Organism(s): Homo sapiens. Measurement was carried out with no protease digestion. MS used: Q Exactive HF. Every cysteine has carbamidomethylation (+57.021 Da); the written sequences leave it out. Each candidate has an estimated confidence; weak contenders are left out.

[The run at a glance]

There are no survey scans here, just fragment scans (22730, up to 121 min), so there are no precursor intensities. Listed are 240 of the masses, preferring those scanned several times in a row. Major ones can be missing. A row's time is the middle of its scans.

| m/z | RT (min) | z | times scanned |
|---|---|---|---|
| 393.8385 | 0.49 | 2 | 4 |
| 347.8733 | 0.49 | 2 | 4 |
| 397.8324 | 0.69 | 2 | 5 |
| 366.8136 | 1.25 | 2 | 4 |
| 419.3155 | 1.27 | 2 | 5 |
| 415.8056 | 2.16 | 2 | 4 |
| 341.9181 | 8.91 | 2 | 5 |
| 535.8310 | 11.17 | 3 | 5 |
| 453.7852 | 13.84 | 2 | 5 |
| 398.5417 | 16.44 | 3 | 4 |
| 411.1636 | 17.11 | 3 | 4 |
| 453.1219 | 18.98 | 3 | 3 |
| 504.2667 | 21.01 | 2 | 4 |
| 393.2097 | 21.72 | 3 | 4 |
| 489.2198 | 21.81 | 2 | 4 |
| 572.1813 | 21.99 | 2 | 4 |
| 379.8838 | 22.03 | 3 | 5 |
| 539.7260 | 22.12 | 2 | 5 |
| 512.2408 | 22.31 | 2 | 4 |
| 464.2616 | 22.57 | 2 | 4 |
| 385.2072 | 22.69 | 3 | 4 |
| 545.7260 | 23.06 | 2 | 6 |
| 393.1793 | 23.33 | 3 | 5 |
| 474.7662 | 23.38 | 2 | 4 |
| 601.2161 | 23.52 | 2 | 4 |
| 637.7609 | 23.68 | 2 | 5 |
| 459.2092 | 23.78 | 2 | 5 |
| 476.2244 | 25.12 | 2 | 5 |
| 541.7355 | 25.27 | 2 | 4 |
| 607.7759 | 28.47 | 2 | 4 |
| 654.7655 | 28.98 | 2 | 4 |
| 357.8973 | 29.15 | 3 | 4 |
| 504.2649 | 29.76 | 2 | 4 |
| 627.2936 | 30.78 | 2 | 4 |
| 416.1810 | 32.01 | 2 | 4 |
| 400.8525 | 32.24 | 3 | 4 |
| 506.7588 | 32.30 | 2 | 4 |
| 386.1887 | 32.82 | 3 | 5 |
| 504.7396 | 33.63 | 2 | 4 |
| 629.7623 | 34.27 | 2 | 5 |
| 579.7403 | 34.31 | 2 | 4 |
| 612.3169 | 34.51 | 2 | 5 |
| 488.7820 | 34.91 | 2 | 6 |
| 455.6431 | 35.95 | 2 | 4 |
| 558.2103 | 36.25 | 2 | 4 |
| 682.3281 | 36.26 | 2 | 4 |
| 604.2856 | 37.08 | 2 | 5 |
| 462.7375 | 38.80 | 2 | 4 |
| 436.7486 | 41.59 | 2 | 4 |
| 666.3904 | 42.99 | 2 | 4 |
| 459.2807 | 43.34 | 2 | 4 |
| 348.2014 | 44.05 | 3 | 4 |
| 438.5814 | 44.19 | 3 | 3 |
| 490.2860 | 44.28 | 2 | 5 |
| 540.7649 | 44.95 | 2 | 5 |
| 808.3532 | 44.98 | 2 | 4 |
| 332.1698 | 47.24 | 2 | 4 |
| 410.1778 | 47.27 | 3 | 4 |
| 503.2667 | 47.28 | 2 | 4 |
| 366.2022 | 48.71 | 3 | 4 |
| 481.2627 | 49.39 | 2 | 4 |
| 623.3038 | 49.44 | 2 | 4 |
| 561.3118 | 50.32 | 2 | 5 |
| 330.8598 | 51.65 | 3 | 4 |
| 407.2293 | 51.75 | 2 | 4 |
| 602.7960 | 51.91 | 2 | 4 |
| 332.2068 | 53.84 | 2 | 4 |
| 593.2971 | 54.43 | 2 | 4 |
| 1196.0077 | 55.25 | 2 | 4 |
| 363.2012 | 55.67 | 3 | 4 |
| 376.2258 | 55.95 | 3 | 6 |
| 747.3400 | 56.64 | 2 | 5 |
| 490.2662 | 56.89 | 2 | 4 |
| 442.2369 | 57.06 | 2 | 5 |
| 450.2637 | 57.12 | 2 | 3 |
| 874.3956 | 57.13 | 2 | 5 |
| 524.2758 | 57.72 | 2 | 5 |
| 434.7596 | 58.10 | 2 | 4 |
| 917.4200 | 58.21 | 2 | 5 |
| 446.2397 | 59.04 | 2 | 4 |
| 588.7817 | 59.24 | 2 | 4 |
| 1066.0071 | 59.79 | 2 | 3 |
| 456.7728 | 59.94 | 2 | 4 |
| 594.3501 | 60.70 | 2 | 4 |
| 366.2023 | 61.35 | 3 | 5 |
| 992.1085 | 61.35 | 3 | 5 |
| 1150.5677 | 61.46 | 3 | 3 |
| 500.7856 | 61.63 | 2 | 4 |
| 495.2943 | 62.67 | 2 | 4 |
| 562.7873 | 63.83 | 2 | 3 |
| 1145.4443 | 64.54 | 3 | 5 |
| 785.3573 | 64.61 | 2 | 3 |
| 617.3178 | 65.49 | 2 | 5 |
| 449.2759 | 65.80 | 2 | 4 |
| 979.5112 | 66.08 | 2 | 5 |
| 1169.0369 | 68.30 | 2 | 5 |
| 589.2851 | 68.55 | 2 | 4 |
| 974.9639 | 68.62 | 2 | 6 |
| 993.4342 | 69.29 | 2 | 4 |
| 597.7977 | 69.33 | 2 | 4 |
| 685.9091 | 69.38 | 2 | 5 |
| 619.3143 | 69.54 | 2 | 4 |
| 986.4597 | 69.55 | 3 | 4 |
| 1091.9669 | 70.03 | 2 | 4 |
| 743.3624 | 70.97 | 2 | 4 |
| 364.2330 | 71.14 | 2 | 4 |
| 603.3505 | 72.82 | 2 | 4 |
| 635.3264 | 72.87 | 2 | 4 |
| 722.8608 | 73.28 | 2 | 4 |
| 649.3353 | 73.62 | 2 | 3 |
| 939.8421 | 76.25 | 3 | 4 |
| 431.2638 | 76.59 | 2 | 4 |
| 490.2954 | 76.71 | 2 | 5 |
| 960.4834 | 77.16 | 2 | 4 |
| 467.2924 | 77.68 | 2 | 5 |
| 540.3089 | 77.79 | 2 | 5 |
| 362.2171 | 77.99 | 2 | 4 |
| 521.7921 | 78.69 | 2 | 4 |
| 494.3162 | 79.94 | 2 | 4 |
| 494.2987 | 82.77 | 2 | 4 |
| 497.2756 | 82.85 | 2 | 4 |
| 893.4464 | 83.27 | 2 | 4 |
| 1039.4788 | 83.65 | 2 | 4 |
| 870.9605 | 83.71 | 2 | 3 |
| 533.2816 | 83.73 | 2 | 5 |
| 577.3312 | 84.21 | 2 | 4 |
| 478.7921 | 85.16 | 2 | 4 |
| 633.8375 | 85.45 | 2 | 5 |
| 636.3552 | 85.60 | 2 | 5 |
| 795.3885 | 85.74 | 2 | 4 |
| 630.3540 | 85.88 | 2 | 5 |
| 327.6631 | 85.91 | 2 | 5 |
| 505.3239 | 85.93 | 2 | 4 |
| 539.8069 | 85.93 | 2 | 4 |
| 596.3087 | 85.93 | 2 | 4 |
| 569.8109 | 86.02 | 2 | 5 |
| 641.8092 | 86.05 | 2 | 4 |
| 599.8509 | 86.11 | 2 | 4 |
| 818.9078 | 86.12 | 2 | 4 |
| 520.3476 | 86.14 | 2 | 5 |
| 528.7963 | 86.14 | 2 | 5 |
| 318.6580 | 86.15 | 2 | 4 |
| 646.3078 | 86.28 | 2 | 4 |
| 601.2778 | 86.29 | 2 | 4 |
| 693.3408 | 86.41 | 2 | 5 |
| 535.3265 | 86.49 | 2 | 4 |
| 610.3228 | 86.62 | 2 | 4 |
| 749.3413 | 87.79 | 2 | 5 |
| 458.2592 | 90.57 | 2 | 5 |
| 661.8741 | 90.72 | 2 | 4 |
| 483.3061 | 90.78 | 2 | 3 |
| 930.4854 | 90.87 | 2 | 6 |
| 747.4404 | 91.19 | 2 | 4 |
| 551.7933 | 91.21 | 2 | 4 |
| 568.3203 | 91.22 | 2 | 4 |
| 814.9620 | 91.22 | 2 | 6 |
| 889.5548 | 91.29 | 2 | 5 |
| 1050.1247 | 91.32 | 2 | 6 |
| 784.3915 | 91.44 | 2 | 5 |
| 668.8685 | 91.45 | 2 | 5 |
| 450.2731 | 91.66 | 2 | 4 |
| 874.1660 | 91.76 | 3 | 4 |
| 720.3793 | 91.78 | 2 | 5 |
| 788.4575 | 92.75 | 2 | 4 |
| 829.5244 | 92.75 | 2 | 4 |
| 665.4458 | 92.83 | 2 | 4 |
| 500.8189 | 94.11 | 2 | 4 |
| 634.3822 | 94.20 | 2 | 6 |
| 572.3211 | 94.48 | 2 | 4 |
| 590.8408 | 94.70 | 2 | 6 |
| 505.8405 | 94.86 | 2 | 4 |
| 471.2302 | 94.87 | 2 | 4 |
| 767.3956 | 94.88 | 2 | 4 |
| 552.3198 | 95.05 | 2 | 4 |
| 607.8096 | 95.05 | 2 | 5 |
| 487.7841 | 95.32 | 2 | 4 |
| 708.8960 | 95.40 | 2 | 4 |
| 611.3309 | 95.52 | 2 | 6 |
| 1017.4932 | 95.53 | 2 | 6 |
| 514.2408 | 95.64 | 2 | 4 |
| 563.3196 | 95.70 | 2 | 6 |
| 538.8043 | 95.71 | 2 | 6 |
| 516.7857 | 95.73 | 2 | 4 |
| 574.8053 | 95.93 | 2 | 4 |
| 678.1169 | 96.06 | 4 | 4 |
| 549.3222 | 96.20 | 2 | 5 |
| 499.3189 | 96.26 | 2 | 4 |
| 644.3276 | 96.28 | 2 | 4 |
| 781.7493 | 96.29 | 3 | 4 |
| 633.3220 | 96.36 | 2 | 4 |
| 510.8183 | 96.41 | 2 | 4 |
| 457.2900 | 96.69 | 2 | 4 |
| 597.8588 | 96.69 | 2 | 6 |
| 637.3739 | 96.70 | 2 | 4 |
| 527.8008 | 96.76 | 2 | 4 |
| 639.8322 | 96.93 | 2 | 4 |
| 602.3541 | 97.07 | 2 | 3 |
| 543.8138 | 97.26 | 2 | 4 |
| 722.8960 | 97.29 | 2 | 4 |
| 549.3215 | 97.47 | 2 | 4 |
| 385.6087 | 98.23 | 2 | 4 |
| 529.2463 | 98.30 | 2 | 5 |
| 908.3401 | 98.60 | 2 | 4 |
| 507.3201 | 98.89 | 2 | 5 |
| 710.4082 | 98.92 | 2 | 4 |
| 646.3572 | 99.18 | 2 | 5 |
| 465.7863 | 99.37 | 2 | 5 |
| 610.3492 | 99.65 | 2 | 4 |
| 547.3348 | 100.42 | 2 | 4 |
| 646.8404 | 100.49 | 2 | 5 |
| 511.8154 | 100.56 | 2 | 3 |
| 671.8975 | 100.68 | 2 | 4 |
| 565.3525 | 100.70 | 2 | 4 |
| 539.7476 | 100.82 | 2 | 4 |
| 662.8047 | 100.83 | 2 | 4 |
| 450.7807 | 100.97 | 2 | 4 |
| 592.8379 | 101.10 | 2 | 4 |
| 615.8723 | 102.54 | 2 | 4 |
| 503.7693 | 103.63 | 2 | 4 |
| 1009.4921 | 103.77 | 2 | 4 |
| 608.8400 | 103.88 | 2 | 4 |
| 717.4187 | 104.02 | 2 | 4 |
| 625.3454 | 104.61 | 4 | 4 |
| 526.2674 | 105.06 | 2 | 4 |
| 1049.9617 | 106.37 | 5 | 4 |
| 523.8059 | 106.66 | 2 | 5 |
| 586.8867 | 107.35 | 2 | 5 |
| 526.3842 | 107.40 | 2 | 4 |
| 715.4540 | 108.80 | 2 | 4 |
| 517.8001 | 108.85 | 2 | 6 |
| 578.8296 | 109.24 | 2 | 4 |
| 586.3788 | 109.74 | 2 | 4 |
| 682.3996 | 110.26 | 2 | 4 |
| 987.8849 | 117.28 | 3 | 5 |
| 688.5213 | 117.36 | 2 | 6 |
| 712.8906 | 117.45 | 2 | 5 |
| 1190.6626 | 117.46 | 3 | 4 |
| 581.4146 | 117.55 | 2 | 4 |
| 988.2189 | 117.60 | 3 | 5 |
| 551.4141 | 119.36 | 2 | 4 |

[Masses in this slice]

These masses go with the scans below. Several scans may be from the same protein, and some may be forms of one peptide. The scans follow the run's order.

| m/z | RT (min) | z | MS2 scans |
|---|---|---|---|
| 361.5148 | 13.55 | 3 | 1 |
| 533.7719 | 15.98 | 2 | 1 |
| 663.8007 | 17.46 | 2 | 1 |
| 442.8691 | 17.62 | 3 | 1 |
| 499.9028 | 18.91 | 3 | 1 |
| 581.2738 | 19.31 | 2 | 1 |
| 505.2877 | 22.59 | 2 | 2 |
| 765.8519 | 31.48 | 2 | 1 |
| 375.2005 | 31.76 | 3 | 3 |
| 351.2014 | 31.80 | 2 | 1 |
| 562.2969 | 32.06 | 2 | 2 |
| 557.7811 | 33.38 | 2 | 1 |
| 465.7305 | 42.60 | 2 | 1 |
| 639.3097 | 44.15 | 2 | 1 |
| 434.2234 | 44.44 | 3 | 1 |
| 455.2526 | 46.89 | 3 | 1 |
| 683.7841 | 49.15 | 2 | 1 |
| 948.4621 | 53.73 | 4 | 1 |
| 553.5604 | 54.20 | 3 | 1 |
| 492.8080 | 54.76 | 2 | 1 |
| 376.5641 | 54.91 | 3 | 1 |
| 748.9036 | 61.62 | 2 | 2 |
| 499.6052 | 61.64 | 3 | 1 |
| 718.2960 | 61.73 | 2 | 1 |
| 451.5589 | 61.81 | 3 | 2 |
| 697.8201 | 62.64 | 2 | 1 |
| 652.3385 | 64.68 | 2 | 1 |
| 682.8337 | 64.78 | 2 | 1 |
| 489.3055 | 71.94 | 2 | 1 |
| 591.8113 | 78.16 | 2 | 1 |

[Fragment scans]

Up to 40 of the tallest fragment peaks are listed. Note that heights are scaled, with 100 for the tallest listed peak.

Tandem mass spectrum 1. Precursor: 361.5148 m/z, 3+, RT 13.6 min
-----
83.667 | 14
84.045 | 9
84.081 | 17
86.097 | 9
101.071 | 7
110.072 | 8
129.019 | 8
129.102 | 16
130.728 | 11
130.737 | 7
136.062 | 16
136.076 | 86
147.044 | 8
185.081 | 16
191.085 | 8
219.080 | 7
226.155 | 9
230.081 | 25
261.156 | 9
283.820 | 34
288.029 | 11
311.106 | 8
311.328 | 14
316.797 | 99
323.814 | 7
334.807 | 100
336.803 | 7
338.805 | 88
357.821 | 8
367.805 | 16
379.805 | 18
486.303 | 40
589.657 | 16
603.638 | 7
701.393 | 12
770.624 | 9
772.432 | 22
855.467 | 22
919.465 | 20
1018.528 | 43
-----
Interpreted peaks: y2 261.156, y4 486.303, y6 701.393, y7 772.432, y8 919.465, b2 311.106, y1-18 129.102, y8-64 855.467, Imm-Q-17 84.045, Imm-K-17 84.081, Imm-Q 101.071, Imm-Y 136.076
Matches:
1) YM[Oxidation]ASQPKNK: near certain
From: Cytochrome c oxidase subunit 7A2-like, mitochondrial (COX7A2L, O14548)

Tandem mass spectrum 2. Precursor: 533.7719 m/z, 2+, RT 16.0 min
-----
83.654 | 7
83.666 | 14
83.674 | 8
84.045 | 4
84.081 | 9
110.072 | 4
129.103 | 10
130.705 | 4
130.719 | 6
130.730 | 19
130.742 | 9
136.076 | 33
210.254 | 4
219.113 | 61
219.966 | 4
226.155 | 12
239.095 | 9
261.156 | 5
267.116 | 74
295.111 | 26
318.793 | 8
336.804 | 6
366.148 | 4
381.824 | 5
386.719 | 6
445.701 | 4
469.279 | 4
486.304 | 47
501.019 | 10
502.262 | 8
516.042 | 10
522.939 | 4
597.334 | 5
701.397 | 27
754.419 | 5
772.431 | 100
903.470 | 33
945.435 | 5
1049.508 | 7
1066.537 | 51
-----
Relative to scan 1, the neutral mass is about 15.99 Da lighter. The peaks in common include that scan's y2, y4, y6 and y7. Shifted by that mass: scan 1's b2 to 295.111, y8 to 903.470.
Interpreted peaks: y2 261.156, y4 486.304, y6 701.397, y7 772.431, y7^2 386.719, y8 903.470, b2 295.111, b3 366.148, y1-18 129.103, y4-17 469.279, y5-17 597.334, y7-18 754.419, a2 267.116, prec 1066.537, int PK 226.155, Imm-Q-17 84.045, Imm-K-17 84.081, Imm-Y 136.076
Matches:
1) YMASQPKNK: near certain
From: Cytochrome c oxidase subunit 7A2-like, mitochondrial (COX7A2L, O14548)

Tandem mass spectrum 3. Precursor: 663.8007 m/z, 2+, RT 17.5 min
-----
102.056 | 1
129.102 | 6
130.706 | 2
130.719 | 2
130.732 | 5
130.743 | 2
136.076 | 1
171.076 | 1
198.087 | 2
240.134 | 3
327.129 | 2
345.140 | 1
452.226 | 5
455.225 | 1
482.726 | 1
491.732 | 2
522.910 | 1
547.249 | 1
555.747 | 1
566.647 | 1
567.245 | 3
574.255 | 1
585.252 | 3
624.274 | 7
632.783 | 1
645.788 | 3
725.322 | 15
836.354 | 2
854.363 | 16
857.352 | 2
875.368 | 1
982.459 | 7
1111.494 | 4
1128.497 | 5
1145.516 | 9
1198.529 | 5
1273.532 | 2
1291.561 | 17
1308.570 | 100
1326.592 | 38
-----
Interpreted peaks: y3 452.226, y4 567.245, y5 624.274, y6 725.322, y7 854.363, y8 982.459, y8^2 491.732, y9 1111.494, y10 1198.529, b3 345.140, b8 875.368, b10 1145.516, y7-18 836.354, y8-18^2 482.726, y9-18^2 547.249, b2-18 198.087, b3-18 327.129, b4-18 455.225, b5-17 585.252, b8-18 857.352, b10-17 1128.497, prec 1326.592, Imm-E 102.056, Imm-Y 136.076
Matches:
1) QSEKETGDRNY: near certain
From: Glutaminase liver isoform, mitochondrial (GLS2, Q9UI32)

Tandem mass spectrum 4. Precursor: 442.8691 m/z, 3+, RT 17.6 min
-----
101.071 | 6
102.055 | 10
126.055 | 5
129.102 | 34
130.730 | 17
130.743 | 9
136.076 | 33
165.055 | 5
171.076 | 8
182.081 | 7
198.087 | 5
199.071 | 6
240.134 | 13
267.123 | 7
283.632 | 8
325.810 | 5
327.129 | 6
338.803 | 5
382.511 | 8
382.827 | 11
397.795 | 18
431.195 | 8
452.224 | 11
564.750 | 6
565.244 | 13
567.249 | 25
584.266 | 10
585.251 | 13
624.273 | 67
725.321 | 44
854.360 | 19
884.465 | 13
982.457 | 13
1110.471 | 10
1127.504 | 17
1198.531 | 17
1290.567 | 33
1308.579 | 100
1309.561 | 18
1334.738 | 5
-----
Same neutral mass as scan 3, in a different charge state and at about the same time. The peaks in common include scan 3's y3, y4, y5, y6, y7, y8 and y10.
Interpreted peaks: y1 182.081, y3 452.224, y4 567.249, y5 624.273, y6 725.321, y7 854.360, y8 982.457, y10 1198.531, b2-18 198.087, b2-17 199.071, b3-18 327.129, b5-18 584.266, b5-17 585.251, b10-18 1127.504, b10-17^2 564.750, a1 101.071, Imm-E 102.055, Imm-Y 136.076
Matches:
1) QSEKETGDRNY: near certain
From: Glutaminase liver isoform, mitochondrial (GLS2, Q9UI32)

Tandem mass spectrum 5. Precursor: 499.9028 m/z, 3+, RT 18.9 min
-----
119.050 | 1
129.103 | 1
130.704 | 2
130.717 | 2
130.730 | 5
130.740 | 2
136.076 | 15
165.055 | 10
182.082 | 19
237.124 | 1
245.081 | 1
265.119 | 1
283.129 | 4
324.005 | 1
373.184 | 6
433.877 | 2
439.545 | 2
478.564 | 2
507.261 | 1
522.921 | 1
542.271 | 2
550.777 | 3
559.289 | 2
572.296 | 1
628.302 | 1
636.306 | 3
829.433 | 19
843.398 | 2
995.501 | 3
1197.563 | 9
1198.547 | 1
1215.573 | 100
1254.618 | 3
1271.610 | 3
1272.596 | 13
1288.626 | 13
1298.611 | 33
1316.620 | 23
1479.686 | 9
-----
Interpreted peaks: y1 182.082, y2 283.129, b3 373.184, b7 829.433, b9^2 507.261, b10^2 550.777, b11 1215.573, b12 1316.620, y2-18 265.119, b9-18 995.501, b11-18 1197.563, b11-17 1198.547, b12-18 1298.611, a12 1288.626, Imm-Y 136.076
Matches:
1) RTDKGRDPSSDTY: near certain
From: SUMO-activating enzyme subunit 1 (SAE1, Q9UBE0)

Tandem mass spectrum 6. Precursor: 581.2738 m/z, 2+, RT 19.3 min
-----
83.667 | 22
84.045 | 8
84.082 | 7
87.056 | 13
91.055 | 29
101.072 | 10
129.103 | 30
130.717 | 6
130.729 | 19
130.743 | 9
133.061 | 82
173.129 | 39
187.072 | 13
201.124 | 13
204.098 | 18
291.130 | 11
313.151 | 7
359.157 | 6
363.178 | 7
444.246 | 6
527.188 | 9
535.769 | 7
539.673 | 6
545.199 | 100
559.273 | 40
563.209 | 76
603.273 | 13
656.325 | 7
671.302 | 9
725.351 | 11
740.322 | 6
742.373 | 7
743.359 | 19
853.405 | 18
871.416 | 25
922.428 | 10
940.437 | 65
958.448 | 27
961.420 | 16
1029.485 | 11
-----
Interpreted peaks: y1 133.061, y2 204.098, y3 291.130, y6 603.273, y9 961.420, b2 201.124, b4 444.246, b5 559.273, b6 656.325, b7 743.359, b8 871.416, b9 958.448, b10 1029.485, y2-17 187.072, b7-18 725.351, b7-18^2 363.178, b8-18 853.405, b9-18 940.437, a2 173.129, int PSQ 313.151, int KDD 359.157, Imm-Q-17 84.045, Imm-K-17 84.082, Imm-N 87.056, Imm-Q 101.072
Matches:
1) SLKDDPSQSAN: near certain
From: Immunoglobulin G-binding protein A (spa, P38507, Staphylococcus aureus), a common contaminant

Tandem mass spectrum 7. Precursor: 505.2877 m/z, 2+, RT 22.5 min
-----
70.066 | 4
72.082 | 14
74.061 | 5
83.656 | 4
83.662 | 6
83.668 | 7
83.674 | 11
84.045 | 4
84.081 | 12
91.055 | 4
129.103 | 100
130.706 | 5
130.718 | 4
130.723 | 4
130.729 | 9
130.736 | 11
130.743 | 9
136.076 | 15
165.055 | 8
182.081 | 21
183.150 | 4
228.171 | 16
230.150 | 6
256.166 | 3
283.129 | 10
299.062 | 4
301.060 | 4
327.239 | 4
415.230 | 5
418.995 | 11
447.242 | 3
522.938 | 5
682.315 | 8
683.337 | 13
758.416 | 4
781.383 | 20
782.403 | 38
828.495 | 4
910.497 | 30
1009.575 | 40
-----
Interpreted peaks: y1 182.081, y2 283.129, y6 683.337, y7 782.403, y8 910.497, b2 228.171, b3 327.239, b8 828.495, y8-17^2 447.242, prec 1009.575, Imm-V 72.082, Imm-T 74.061, Imm-K-17 84.081, Imm-Y 136.076
Matches:
1) VKVKNGTTY: near certain
From: Ataxin-2-like protein (ATXN2L, Q8WWM7)

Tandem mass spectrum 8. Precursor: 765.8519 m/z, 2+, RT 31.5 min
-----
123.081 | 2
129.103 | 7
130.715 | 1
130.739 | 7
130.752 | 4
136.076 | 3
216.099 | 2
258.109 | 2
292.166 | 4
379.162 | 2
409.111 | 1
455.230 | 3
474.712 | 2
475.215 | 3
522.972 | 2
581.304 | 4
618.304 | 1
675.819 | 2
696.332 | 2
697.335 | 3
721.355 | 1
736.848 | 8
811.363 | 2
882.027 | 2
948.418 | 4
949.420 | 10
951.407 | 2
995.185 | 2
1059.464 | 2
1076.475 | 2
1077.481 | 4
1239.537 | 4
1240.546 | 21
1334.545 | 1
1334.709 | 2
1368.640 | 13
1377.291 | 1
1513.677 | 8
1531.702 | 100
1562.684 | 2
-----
Interpreted peaks: y5 581.304, y6 696.332, y7 811.363, y8 948.418, y8^2 474.712, y9 1076.475, y10 1239.537, b2 292.166, b3 455.230, Imm-Y 136.076
Matches:
1) YKYQHDDGRVSY: very likely
From: Glia maturation factor beta (GMFB, P60983)

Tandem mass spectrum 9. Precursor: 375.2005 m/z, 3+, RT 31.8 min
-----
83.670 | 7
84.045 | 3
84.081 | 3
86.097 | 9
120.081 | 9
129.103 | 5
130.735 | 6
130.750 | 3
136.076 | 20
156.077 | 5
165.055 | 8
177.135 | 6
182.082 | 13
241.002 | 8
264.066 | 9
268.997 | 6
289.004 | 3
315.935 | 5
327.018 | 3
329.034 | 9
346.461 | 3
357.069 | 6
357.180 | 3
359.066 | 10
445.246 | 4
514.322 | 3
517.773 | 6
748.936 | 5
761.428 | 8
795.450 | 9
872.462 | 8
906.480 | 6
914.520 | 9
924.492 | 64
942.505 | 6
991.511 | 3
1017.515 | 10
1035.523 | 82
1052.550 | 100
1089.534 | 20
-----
Interpreted peaks: y1 182.082, y6 795.450, y7 924.492, y8 1052.550, b8 942.505, y7-18 906.480, y8-17 1035.523, y8-18^2 517.773, a8 914.520, Imm-E-18 84.045, Imm-L/I 86.097, Imm-Y 136.076
Matches:
1) AQERSRLTY: near certain
From: Rhophilin-2 (RHPN2, Q8IUC4) (or a close relative)

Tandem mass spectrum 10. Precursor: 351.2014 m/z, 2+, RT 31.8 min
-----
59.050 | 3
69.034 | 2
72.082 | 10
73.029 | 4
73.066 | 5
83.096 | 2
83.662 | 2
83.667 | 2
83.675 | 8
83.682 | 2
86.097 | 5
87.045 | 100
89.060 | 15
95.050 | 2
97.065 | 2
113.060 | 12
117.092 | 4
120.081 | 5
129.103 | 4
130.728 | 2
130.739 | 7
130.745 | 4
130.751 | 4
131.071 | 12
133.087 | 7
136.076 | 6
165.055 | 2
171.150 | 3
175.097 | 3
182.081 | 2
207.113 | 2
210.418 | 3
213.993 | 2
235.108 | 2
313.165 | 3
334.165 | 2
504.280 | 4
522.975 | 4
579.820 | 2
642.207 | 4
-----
Interpreted peaks: no assignments
Matches: no reliable match

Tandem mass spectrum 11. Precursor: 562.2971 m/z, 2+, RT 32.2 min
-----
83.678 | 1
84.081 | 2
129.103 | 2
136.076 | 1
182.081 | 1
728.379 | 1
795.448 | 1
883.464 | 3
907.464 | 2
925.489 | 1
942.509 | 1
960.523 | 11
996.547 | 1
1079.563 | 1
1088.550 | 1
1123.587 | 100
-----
Same neutral mass as scan 9, at another charge and at about the same time. Recurring here: that scan's b8, y1 and y6.
Interpreted peaks: y1 182.081, y6 795.448, b6 728.379, b8 942.509, y7-17 907.464, b8-17 925.489, prec 1123.587, Imm-Y 136.076
Matches:
1) AQERSRLTY: very likely
From: Rhophilin-2 (RHPN2, Q8IUC4) (or a close relative)

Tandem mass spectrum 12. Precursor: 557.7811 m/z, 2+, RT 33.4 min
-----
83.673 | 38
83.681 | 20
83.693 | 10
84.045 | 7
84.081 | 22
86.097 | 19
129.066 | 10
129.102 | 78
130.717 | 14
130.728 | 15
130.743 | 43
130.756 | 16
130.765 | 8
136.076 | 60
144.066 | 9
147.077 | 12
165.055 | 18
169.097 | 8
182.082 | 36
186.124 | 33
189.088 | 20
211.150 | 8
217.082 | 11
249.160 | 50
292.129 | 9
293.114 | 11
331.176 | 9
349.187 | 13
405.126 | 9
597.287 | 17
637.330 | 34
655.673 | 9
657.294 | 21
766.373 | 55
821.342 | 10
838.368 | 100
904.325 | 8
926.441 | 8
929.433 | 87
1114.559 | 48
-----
Interpreted peaks: y1 182.082, y5 637.330, y6 766.373, y7 929.433, b2 186.124, b3 349.187, b2-17 169.097, b3-18 331.176, prec 1114.559, Imm-E-18 84.045, Imm-K-17 84.081, Imm-Y 136.076
Matches:
1) GKYEAVERY: near certain
From: Kinesin light chain 4 (KLC4, Q9NSK0)

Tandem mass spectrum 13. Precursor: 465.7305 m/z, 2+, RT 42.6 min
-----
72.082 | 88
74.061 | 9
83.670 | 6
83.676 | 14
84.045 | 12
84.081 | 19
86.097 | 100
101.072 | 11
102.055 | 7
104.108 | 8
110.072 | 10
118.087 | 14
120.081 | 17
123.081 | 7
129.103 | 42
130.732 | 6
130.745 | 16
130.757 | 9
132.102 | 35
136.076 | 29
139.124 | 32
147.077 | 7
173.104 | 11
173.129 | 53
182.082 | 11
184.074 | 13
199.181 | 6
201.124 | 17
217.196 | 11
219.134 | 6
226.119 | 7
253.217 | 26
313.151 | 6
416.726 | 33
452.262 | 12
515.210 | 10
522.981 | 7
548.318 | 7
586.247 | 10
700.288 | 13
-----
Interpreted peaks: y1 132.102, b5 515.210, b6 586.247, b7 700.288, int PSQ 313.151, Imm-V 72.082, Imm-Q-17 84.045, Imm-L/I 86.097, Imm-Q 101.072
Matches:
1) DPSQSANVL: near certain
From: Immunoglobulin G-binding protein A (spa, P38507, Staphylococcus aureus), a common contaminant

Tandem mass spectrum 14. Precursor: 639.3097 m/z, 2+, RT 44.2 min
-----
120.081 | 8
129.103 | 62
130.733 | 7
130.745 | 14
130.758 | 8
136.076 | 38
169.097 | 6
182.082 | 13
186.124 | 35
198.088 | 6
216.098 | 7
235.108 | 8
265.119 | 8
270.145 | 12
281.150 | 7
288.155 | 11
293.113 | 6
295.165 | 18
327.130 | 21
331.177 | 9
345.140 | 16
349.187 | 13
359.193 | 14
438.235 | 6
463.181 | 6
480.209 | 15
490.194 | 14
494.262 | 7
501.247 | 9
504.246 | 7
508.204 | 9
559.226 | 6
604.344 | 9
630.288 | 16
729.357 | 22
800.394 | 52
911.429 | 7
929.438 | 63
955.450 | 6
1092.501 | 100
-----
Relative to scan 12, this peptide measures about 163.06 Da heavier. Recurring here: that scan's b2, b3 and y1. Moved by the same mass: scan 12's y5 to 800.394 (y6 here), y6 to 929.438 (y7 here), y7 to 1092.501 (y8 here).
Interpreted peaks: y1 182.082, y3 501.247, y4 630.288, y5 729.357, y6 800.394, y7 929.438, y8 1092.501, b2 186.124, b3 349.187, y7-18 911.429, b2-17 169.097, b3-18 331.177, int YE-28 265.119, int YE 293.113, Imm-Y 136.076
Matches:
1) GKYEAVERYY: near certain
From: Kinesin light chain 4 (KLC4, Q9NSK0)

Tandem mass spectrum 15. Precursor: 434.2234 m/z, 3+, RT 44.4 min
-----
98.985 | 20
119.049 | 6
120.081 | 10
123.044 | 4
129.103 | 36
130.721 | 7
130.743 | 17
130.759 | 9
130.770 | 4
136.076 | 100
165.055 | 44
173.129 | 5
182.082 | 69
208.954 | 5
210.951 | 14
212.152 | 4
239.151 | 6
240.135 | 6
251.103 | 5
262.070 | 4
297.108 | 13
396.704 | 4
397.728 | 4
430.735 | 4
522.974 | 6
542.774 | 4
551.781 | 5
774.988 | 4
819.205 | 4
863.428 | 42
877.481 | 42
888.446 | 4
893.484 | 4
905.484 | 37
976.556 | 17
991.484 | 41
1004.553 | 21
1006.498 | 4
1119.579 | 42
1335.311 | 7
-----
Interpreted peaks: y1 182.082, y2 297.108, b6^2 396.704, b7 905.484, b8 1004.553, b9 1119.579, y7-18 863.428, b2-18 239.151, b2-17 240.135, b2-18^2 120.081, b9-17^2 551.781, a8 976.556, Imm-Y 136.076
Matches:
1) KQYERSIVDY: very likely
From: Alpha-actinin-4 (ACTN4, O43707)

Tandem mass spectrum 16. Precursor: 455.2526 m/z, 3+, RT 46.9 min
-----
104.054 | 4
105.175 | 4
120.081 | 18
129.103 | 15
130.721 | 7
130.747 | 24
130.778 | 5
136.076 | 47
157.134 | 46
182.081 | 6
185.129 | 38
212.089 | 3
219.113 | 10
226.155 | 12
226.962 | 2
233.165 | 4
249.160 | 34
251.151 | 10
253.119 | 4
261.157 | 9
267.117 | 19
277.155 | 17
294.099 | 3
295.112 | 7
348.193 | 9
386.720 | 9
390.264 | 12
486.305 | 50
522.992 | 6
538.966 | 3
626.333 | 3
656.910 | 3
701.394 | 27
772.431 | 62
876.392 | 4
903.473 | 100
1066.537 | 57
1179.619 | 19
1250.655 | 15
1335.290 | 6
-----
Relative to scan 2, this peptide measures about 297.21 Da heavier. Shared peaks include scan 2's y2, y4, y6, y7, y7^2 and y8.
Interpreted peaks: y2 261.157, y4 486.305, y6 701.394, y7 772.431, y7^2 386.720, y8 903.473, y9 1066.537, y10 1179.619, y11 1250.655, b2 185.129, y1-18 129.103, a2 157.134, int PK 226.155, int LY-28 249.160, int YM-28 267.117, int LY 277.155, int YM 295.112, int ALY 348.193, Imm-M 104.054, Imm-Y 136.076
Matches:
1) IALYMASQPKNK: near certain
From: Cytochrome c oxidase subunit 7A2-like, mitochondrial (COX7A2L, O14548)

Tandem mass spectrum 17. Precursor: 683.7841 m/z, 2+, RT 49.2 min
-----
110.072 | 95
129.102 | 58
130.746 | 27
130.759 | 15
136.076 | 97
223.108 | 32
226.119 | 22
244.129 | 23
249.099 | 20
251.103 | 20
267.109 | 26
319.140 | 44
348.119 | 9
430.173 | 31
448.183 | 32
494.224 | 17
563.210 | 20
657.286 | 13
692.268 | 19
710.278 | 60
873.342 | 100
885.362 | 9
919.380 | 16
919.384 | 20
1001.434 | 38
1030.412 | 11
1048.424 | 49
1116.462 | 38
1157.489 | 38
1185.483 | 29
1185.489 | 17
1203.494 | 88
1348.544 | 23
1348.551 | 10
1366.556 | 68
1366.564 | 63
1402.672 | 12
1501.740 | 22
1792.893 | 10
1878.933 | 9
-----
Interpreted peaks: y2 319.140, y3 448.183, y4 563.210, y5 710.278, y6 873.342, y7 1001.434, y8 1116.462, y9 1203.494, b2 251.103, b4 494.224, b5 657.286, b7 919.384, b8 1048.424, b9 1185.483, y3-18 430.173, y5-18 692.268, b3-18 348.119, b8-18 1030.412, a2 223.108, a9 1157.489, prec 1366.556, int DK 244.129, int EH-18 249.099, int EH 267.109, Imm-H 110.072, Imm-Y 136.076
Matches:
1) YSDKYFDEHY: near certain
From: Cyclin-dependent kinases regulatory subunit 2 (CKS2, P33552)

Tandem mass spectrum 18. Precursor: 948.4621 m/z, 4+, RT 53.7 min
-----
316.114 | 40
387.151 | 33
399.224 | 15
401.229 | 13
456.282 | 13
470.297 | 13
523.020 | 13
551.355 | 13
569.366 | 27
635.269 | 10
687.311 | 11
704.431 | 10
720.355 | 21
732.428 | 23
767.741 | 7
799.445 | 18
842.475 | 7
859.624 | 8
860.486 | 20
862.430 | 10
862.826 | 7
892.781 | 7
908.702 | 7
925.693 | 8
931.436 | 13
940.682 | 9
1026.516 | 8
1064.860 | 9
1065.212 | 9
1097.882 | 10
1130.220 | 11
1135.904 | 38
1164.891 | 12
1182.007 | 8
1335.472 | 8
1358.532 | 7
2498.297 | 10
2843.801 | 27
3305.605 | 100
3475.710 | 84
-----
Interpreted peaks: no assignments
Matches: unknown

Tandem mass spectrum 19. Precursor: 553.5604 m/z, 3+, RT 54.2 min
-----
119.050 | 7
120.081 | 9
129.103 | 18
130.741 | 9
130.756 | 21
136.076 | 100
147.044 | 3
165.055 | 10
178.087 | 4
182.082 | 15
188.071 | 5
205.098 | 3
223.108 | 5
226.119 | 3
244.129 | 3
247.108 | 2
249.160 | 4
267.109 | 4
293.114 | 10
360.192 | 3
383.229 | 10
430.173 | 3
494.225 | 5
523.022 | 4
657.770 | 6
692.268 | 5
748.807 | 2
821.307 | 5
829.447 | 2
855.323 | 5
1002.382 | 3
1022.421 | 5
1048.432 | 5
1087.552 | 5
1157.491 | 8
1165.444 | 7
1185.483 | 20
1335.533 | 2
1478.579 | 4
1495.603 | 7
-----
Relative to scan 17, the neutral mass is about 292.11 Da heavier. The peaks in common include scan 17's b4, b8 and b9. Shifted by that mass: scan 17's y4 to 855.323 (y6 here), y5 to 1002.382 (y7 here), y6 to 1165.444 (y8 here), y9 to 1495.603 (y11 here).
Interpreted peaks: y1 182.082, y6 855.323, y7 1002.382, y8 1165.444, y11 1495.603, b4 494.225, b8 1048.432, b9 1185.483, y2-18 293.114, y11-17 1478.579, a2 223.108, a9 1157.491, int DK 244.129, int EH 267.109, int EHY 430.173, Imm-F 120.081, Imm-Y 136.076
Matches:
1) YSDKYFDEHYEY: near certain
From: Cyclin-dependent kinases regulatory subunit 2 (CKS2, P33552)

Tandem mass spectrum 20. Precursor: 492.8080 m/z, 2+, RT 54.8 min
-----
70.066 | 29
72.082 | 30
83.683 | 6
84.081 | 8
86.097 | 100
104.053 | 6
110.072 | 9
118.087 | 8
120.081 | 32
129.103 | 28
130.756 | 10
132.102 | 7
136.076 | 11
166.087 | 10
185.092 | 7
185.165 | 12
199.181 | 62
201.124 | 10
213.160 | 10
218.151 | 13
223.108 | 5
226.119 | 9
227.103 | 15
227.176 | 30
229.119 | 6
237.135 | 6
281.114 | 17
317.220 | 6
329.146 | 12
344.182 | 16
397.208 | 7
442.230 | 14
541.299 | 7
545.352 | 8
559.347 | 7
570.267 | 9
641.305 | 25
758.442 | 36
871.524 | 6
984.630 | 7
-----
Interpreted peaks: y2 218.151, y3 317.220, y5 559.347, y7 758.442, y8 871.524, b2 227.176, y2-17 201.124, a2 199.181, int IV-28 185.165, int IV 213.160, int AQE 329.146, int LAQE 442.230, Imm-V 72.082, Imm-K-17 84.081, Imm-L/I 86.097
Matches:
1) ILAQEIVKA: near certain
From: SUMO-activating enzyme subunit 1 (SAE1, Q9UBE0)

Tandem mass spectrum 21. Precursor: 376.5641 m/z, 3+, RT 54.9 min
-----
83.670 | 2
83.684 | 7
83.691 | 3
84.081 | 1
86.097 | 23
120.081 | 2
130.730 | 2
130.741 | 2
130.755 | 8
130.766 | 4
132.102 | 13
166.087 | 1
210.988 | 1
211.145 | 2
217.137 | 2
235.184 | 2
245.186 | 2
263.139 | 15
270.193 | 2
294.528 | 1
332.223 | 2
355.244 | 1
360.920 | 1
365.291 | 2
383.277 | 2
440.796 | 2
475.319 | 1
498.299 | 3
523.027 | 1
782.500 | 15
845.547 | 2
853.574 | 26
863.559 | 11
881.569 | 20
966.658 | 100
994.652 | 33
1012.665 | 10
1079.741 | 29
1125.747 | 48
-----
Interpreted peaks: no assignments
Matches: unknown

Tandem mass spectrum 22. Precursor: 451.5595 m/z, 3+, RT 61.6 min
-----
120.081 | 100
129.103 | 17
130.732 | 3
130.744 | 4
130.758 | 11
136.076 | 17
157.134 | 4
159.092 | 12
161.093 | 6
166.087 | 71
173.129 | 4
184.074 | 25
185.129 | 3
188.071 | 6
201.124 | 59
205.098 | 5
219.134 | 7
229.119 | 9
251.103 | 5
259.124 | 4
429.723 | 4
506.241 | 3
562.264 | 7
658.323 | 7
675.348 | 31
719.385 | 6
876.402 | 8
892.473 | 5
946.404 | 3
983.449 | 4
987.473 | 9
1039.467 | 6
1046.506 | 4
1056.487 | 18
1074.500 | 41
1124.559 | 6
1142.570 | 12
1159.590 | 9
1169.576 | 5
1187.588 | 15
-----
Interpreted peaks: y1 166.087, b2^2 129.103, b7 987.473, b8 1074.500, b9 1187.588, b8-18 1056.487, b9-18 1169.576, a8 1046.506, a9 1159.590, int SL-28 173.129, int SL 201.124, int YS 251.103, Imm-F 120.081, Imm-Y 136.076, Imm-W 159.092
Matches:
1) KKWHEDYSLF: very likely
From: Ubiquitin carboxyl-terminal hydrolase 28 (USP28, Q96RU2)

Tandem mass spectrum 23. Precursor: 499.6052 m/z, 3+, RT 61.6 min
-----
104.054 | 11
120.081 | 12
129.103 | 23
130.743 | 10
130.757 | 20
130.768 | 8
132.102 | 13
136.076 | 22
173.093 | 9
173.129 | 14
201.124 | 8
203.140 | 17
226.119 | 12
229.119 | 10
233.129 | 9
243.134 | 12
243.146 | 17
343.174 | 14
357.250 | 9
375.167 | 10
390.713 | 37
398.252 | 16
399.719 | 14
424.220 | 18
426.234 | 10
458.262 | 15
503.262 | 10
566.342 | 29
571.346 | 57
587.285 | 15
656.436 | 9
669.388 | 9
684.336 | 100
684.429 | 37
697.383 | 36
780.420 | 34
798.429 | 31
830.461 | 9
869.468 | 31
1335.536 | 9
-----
Interpreted peaks: y3 424.220, y4 587.285, y5 684.336, b3^2 173.093, b4 458.262, b5 571.346, b6 684.429, a6 656.436, int PYN 375.167, int PYNK 503.262, Imm-Y 136.076
Matches:
1) KTDLLLEPYNKY: near certain
From: Myosin-9 (MYH9, P35579)

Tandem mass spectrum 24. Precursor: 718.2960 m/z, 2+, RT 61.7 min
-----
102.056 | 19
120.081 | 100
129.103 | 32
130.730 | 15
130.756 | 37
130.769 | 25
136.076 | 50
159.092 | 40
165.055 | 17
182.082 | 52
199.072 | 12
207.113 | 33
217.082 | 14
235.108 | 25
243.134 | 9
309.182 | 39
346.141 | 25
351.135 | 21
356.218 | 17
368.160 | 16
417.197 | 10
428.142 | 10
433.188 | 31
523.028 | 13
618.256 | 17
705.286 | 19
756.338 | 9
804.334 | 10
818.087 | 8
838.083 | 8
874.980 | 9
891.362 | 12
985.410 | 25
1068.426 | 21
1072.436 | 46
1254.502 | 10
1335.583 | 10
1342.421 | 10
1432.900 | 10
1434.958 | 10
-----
Interpreted peaks: y1 182.082, y2 368.160, y5 756.338, y8 985.410, y9 1072.436, b2 235.108, b10 1068.426, b11 1254.502, b3-18 346.141, a2 207.113, int SE-18 199.072, int SE 217.082, Imm-E 102.056, Imm-F 120.081, Imm-Y 136.076, Imm-W 159.092
Matches:
1) FSESGGDMKEWY: near certain
From: DNA ligase 3 (LIG3, P49916)

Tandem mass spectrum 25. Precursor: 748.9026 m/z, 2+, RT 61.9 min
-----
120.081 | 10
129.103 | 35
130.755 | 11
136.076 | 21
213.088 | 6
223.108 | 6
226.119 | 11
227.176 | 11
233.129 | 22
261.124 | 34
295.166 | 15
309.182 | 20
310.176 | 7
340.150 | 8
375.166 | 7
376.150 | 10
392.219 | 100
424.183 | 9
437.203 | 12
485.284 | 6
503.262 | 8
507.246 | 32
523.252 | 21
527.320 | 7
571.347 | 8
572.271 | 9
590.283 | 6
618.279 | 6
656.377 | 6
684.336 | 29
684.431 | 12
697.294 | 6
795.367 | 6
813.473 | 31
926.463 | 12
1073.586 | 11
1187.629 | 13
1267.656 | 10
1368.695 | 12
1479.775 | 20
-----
The same neutral mass as scan 23, in a different charge state and at about the same time. The peaks in common include that scan's b5, b6 and y5.
Interpreted peaks: y2 310.176, y5 684.336, y7 926.463, y10 1267.656, y11 1368.695, b5 571.347, b6 684.431, b7 813.473, b9 1073.586, b10 1187.629, y6-18 795.367, int PYN 375.166, int PYNK 503.262, Imm-Y 136.076
Matches:
1) KTDLLLEPYNKY: near certain
From: Myosin-9 (MYH9, P35579)

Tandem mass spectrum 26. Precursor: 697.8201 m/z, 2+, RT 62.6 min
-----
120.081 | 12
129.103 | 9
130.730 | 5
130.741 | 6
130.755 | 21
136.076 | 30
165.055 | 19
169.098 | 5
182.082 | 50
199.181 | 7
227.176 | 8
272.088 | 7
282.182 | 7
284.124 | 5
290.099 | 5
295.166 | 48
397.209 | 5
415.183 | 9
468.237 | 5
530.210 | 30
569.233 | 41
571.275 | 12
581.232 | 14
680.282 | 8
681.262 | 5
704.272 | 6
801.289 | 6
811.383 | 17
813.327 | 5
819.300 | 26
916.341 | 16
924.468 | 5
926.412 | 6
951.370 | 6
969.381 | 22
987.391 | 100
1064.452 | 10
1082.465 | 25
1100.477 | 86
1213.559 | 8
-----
Interpreted peaks: y1 182.082, y2 295.166, b3 290.099, b7 704.272, b8 819.300, b10 987.391, b11 1100.477, b12 1213.559, b3-18 272.088, b8-18 801.289, b10-18 969.381, b11-18 1082.465, int PA 169.098, int LL-28 199.181, int LL 227.176, int PAL 282.182, int DPA 284.124, int DPAL 397.209, int DPTT 415.183, int PTTDD 530.210, Imm-Y 136.076
Matches:
1) SSDPTTDDPALLY: near certain
From: Membrane progestin receptor alpha (PAQR7, Q86WK9)

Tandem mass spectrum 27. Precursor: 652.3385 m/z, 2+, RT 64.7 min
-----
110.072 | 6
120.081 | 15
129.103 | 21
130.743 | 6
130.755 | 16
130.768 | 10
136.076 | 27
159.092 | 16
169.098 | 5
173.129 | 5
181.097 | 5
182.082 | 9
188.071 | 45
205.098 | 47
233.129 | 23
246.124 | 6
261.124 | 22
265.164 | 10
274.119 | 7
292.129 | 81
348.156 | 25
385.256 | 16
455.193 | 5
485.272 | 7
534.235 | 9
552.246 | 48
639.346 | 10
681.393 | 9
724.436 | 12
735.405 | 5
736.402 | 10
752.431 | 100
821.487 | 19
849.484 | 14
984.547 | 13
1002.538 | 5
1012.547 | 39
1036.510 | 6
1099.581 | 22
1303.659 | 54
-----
Interpreted peaks: y1 205.098, y2 292.129, y3 455.193, y4 552.246, y8 1036.510, b2 169.098, b6 639.346, b7 752.431, b8 849.484, b9 1012.547, b10 1099.581, y2-18 274.119, y4-18 534.235, b7-17 735.405, a7 724.436, a8 821.487, a9 984.547, int PY-28 233.129, int PY 261.124, int PYS 348.156, int KENI 485.272, int PVKENI 681.393, Imm-Y 136.076, Imm-W 159.092
Matches:
1) APVKENIPYSW: near certain
From: Rhophilin-2 (RHPN2, Q8IUC4)

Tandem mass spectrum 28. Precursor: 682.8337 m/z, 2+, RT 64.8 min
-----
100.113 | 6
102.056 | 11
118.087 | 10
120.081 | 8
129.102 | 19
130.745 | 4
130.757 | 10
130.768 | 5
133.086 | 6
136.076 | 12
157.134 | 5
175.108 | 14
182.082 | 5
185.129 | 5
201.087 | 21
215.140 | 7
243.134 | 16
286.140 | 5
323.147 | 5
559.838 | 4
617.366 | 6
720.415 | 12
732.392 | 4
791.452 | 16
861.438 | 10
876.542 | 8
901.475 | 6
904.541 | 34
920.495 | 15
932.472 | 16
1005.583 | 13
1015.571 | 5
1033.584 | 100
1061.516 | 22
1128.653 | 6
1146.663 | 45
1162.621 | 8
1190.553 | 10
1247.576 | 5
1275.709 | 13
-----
Interpreted peaks: y1 118.087, y2 175.108, b5 617.366, b6 732.392, b7 861.438, b8 932.472, b9 1061.516, b10 1190.553, b11 1247.576, y3-18 286.140, Imm-E 102.056, Imm-F 120.081
Matches:
1) KIFDIDEAEEGV: near certain
From: Eukaryotic translation initiation factor 2 subunit 2 (EIF2S2, P20042)

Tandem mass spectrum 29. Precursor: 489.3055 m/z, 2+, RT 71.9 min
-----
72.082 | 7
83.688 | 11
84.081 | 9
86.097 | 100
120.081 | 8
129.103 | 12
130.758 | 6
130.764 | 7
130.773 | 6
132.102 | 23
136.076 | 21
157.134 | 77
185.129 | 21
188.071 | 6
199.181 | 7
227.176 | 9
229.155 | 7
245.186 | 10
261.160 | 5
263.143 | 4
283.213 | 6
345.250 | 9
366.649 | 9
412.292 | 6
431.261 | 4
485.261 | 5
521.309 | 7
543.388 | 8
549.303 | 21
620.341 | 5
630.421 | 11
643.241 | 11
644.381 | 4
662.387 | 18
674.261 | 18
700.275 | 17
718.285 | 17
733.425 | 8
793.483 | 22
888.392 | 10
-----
Interpreted peaks: y1 132.102, y2 245.186, y5 543.388, y6 630.421, y7 793.483, b2 185.129, b6 620.341, b7 733.425, y2-18 227.176, a2 157.134, int KGIL 412.292, Imm-K-17 84.081, Imm-L/I 86.097, Imm-Y 136.076
Matches:
1) ALYSKGILL: near certain
From: Nuclear pore complex protein Nup155 (NUP155, O75694)

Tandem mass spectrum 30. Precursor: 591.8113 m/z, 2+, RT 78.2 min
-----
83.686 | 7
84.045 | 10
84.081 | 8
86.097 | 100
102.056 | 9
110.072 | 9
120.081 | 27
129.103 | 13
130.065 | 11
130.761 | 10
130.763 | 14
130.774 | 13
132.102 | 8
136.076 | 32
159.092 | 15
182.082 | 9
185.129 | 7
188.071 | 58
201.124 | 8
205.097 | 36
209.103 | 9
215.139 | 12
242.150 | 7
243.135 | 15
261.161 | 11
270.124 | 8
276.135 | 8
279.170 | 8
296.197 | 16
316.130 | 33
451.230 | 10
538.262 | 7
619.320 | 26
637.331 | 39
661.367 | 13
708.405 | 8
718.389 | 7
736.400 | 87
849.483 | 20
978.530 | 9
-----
Interpreted peaks: y1 205.097, b2 209.103, b4 451.230, b5 538.262, b6 637.331, b7 736.400, b8 849.483, b9 978.530, y2-18 316.130, b6-18 619.320, b7-18 718.389, a7 708.405, int AI 185.129, int IE-28 215.139, int IE 243.135, Imm-E-18 84.045, Imm-L/I 86.097, Imm-E 102.056, Imm-H 110.072, Imm-W 159.092
Matches:
1) HAIESVVIEW: near certain
From: Dynein axonemal heavy chain 11 (DNAH11, Q96DT5)

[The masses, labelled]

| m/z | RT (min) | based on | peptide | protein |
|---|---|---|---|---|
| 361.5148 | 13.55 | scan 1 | YM[Oxidation]ASQPKNK | COX7A2L |
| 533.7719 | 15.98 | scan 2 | YMASQPKNK | COX7A2L |
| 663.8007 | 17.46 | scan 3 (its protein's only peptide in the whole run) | QSEKETGDRNY | GLS2 (rests on one peptide) |
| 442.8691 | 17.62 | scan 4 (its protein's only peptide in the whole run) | QSEKETGDRNY | GLS2 (rests on one peptide) |
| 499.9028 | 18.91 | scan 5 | RTDKGRDPSSDTY | SAE1 |
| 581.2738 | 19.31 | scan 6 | SLKDDPSQSAN | spa of Staphylococcus aureus, a contaminant |
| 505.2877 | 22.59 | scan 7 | VKVKNGTTY | ATXN2L |
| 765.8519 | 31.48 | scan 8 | YKYQHDDGRVSY | GMFB |
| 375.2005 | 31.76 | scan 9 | AQERSRLTY | RHPN2 (or a close relative) |
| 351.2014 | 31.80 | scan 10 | unknown | - |
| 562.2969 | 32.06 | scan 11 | AQERSRLTY | RHPN2 (or a close relative) |
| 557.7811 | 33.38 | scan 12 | GKYEAVERY | KLC4 |
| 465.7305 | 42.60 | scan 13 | DPSQSANVL | spa of Staphylococcus aureus, a contaminant |
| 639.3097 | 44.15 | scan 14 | GKYEAVERYY | KLC4 |
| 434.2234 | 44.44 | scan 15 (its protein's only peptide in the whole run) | KQYERSIVDY | ACTN4 (rests on one peptide) |
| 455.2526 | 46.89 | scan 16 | IALYMASQPKNK | COX7A2L |
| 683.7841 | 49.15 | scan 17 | YSDKYFDEHY | CKS2 |
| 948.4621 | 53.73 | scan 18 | unknown | - |
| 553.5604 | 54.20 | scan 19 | YSDKYFDEHYEY | CKS2 |
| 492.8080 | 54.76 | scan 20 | ILAQEIVKA | SAE1 |
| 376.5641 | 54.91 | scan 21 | unknown | - |
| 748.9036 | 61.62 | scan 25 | KTDLLLEPYNKY | MYH9 |
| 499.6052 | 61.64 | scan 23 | KTDLLLEPYNKY | MYH9 |
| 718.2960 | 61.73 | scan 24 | FSESGGDMKEWY | LIG3 |
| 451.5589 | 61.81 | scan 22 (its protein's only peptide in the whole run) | KKWHEDYSLF | USP28 (rests on one peptide) |
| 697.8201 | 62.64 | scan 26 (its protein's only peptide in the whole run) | SSDPTTDDPALLY | PAQR7 (rests on one peptide) |
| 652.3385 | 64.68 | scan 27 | APVKENIPYSW | RHPN2 |
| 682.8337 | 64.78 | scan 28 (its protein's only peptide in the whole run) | KIFDIDEAEEGV | EIF2S2 (rests on one peptide) |
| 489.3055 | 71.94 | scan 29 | ALYSKGILL | NUP155 |
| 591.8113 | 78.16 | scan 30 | HAIESVVIEW | DNAH11 |

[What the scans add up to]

- Scans 1, 2 and 16: 2 peptides of Cytochrome c oxidase subunit 7A2-like, mitochondrial (COX7A2L, O14548). These scans cover residues 103-114 of its 114 residues.
- Scans 5 and 20: 2 peptides of SUMO-activating enzyme subunit 1 (SAE1, Q9UBE0). These scans cover residues 250-262 and 309-317 of its 346 residues.
- Scans 6 and 13: 2 peptides of Immunoglobulin G-binding protein A (spa, P38507, Staphylococcus aureus), a common contaminant. These scans cover residues 67-79 of its 508 residues.
- Scans 9, 11 and 27: 2 peptides of Rhophilin-2 (RHPN2, Q8IUC4). These scans cover residues 331-341 and 446-454 of its 686 residues. 1 of the peptides could also come from a close relative.
- Scans 12 and 14: 2 peptides of Kinesin light chain 4 (KLC4, Q9NSK0). These scans cover residues 351-360 of its 619 residues.
- Scans 17 and 19: 2 peptides of Cyclin-dependent kinases regulatory subunit 2 (CKS2, P33552). These scans cover residues 8-19 of its 79 residues.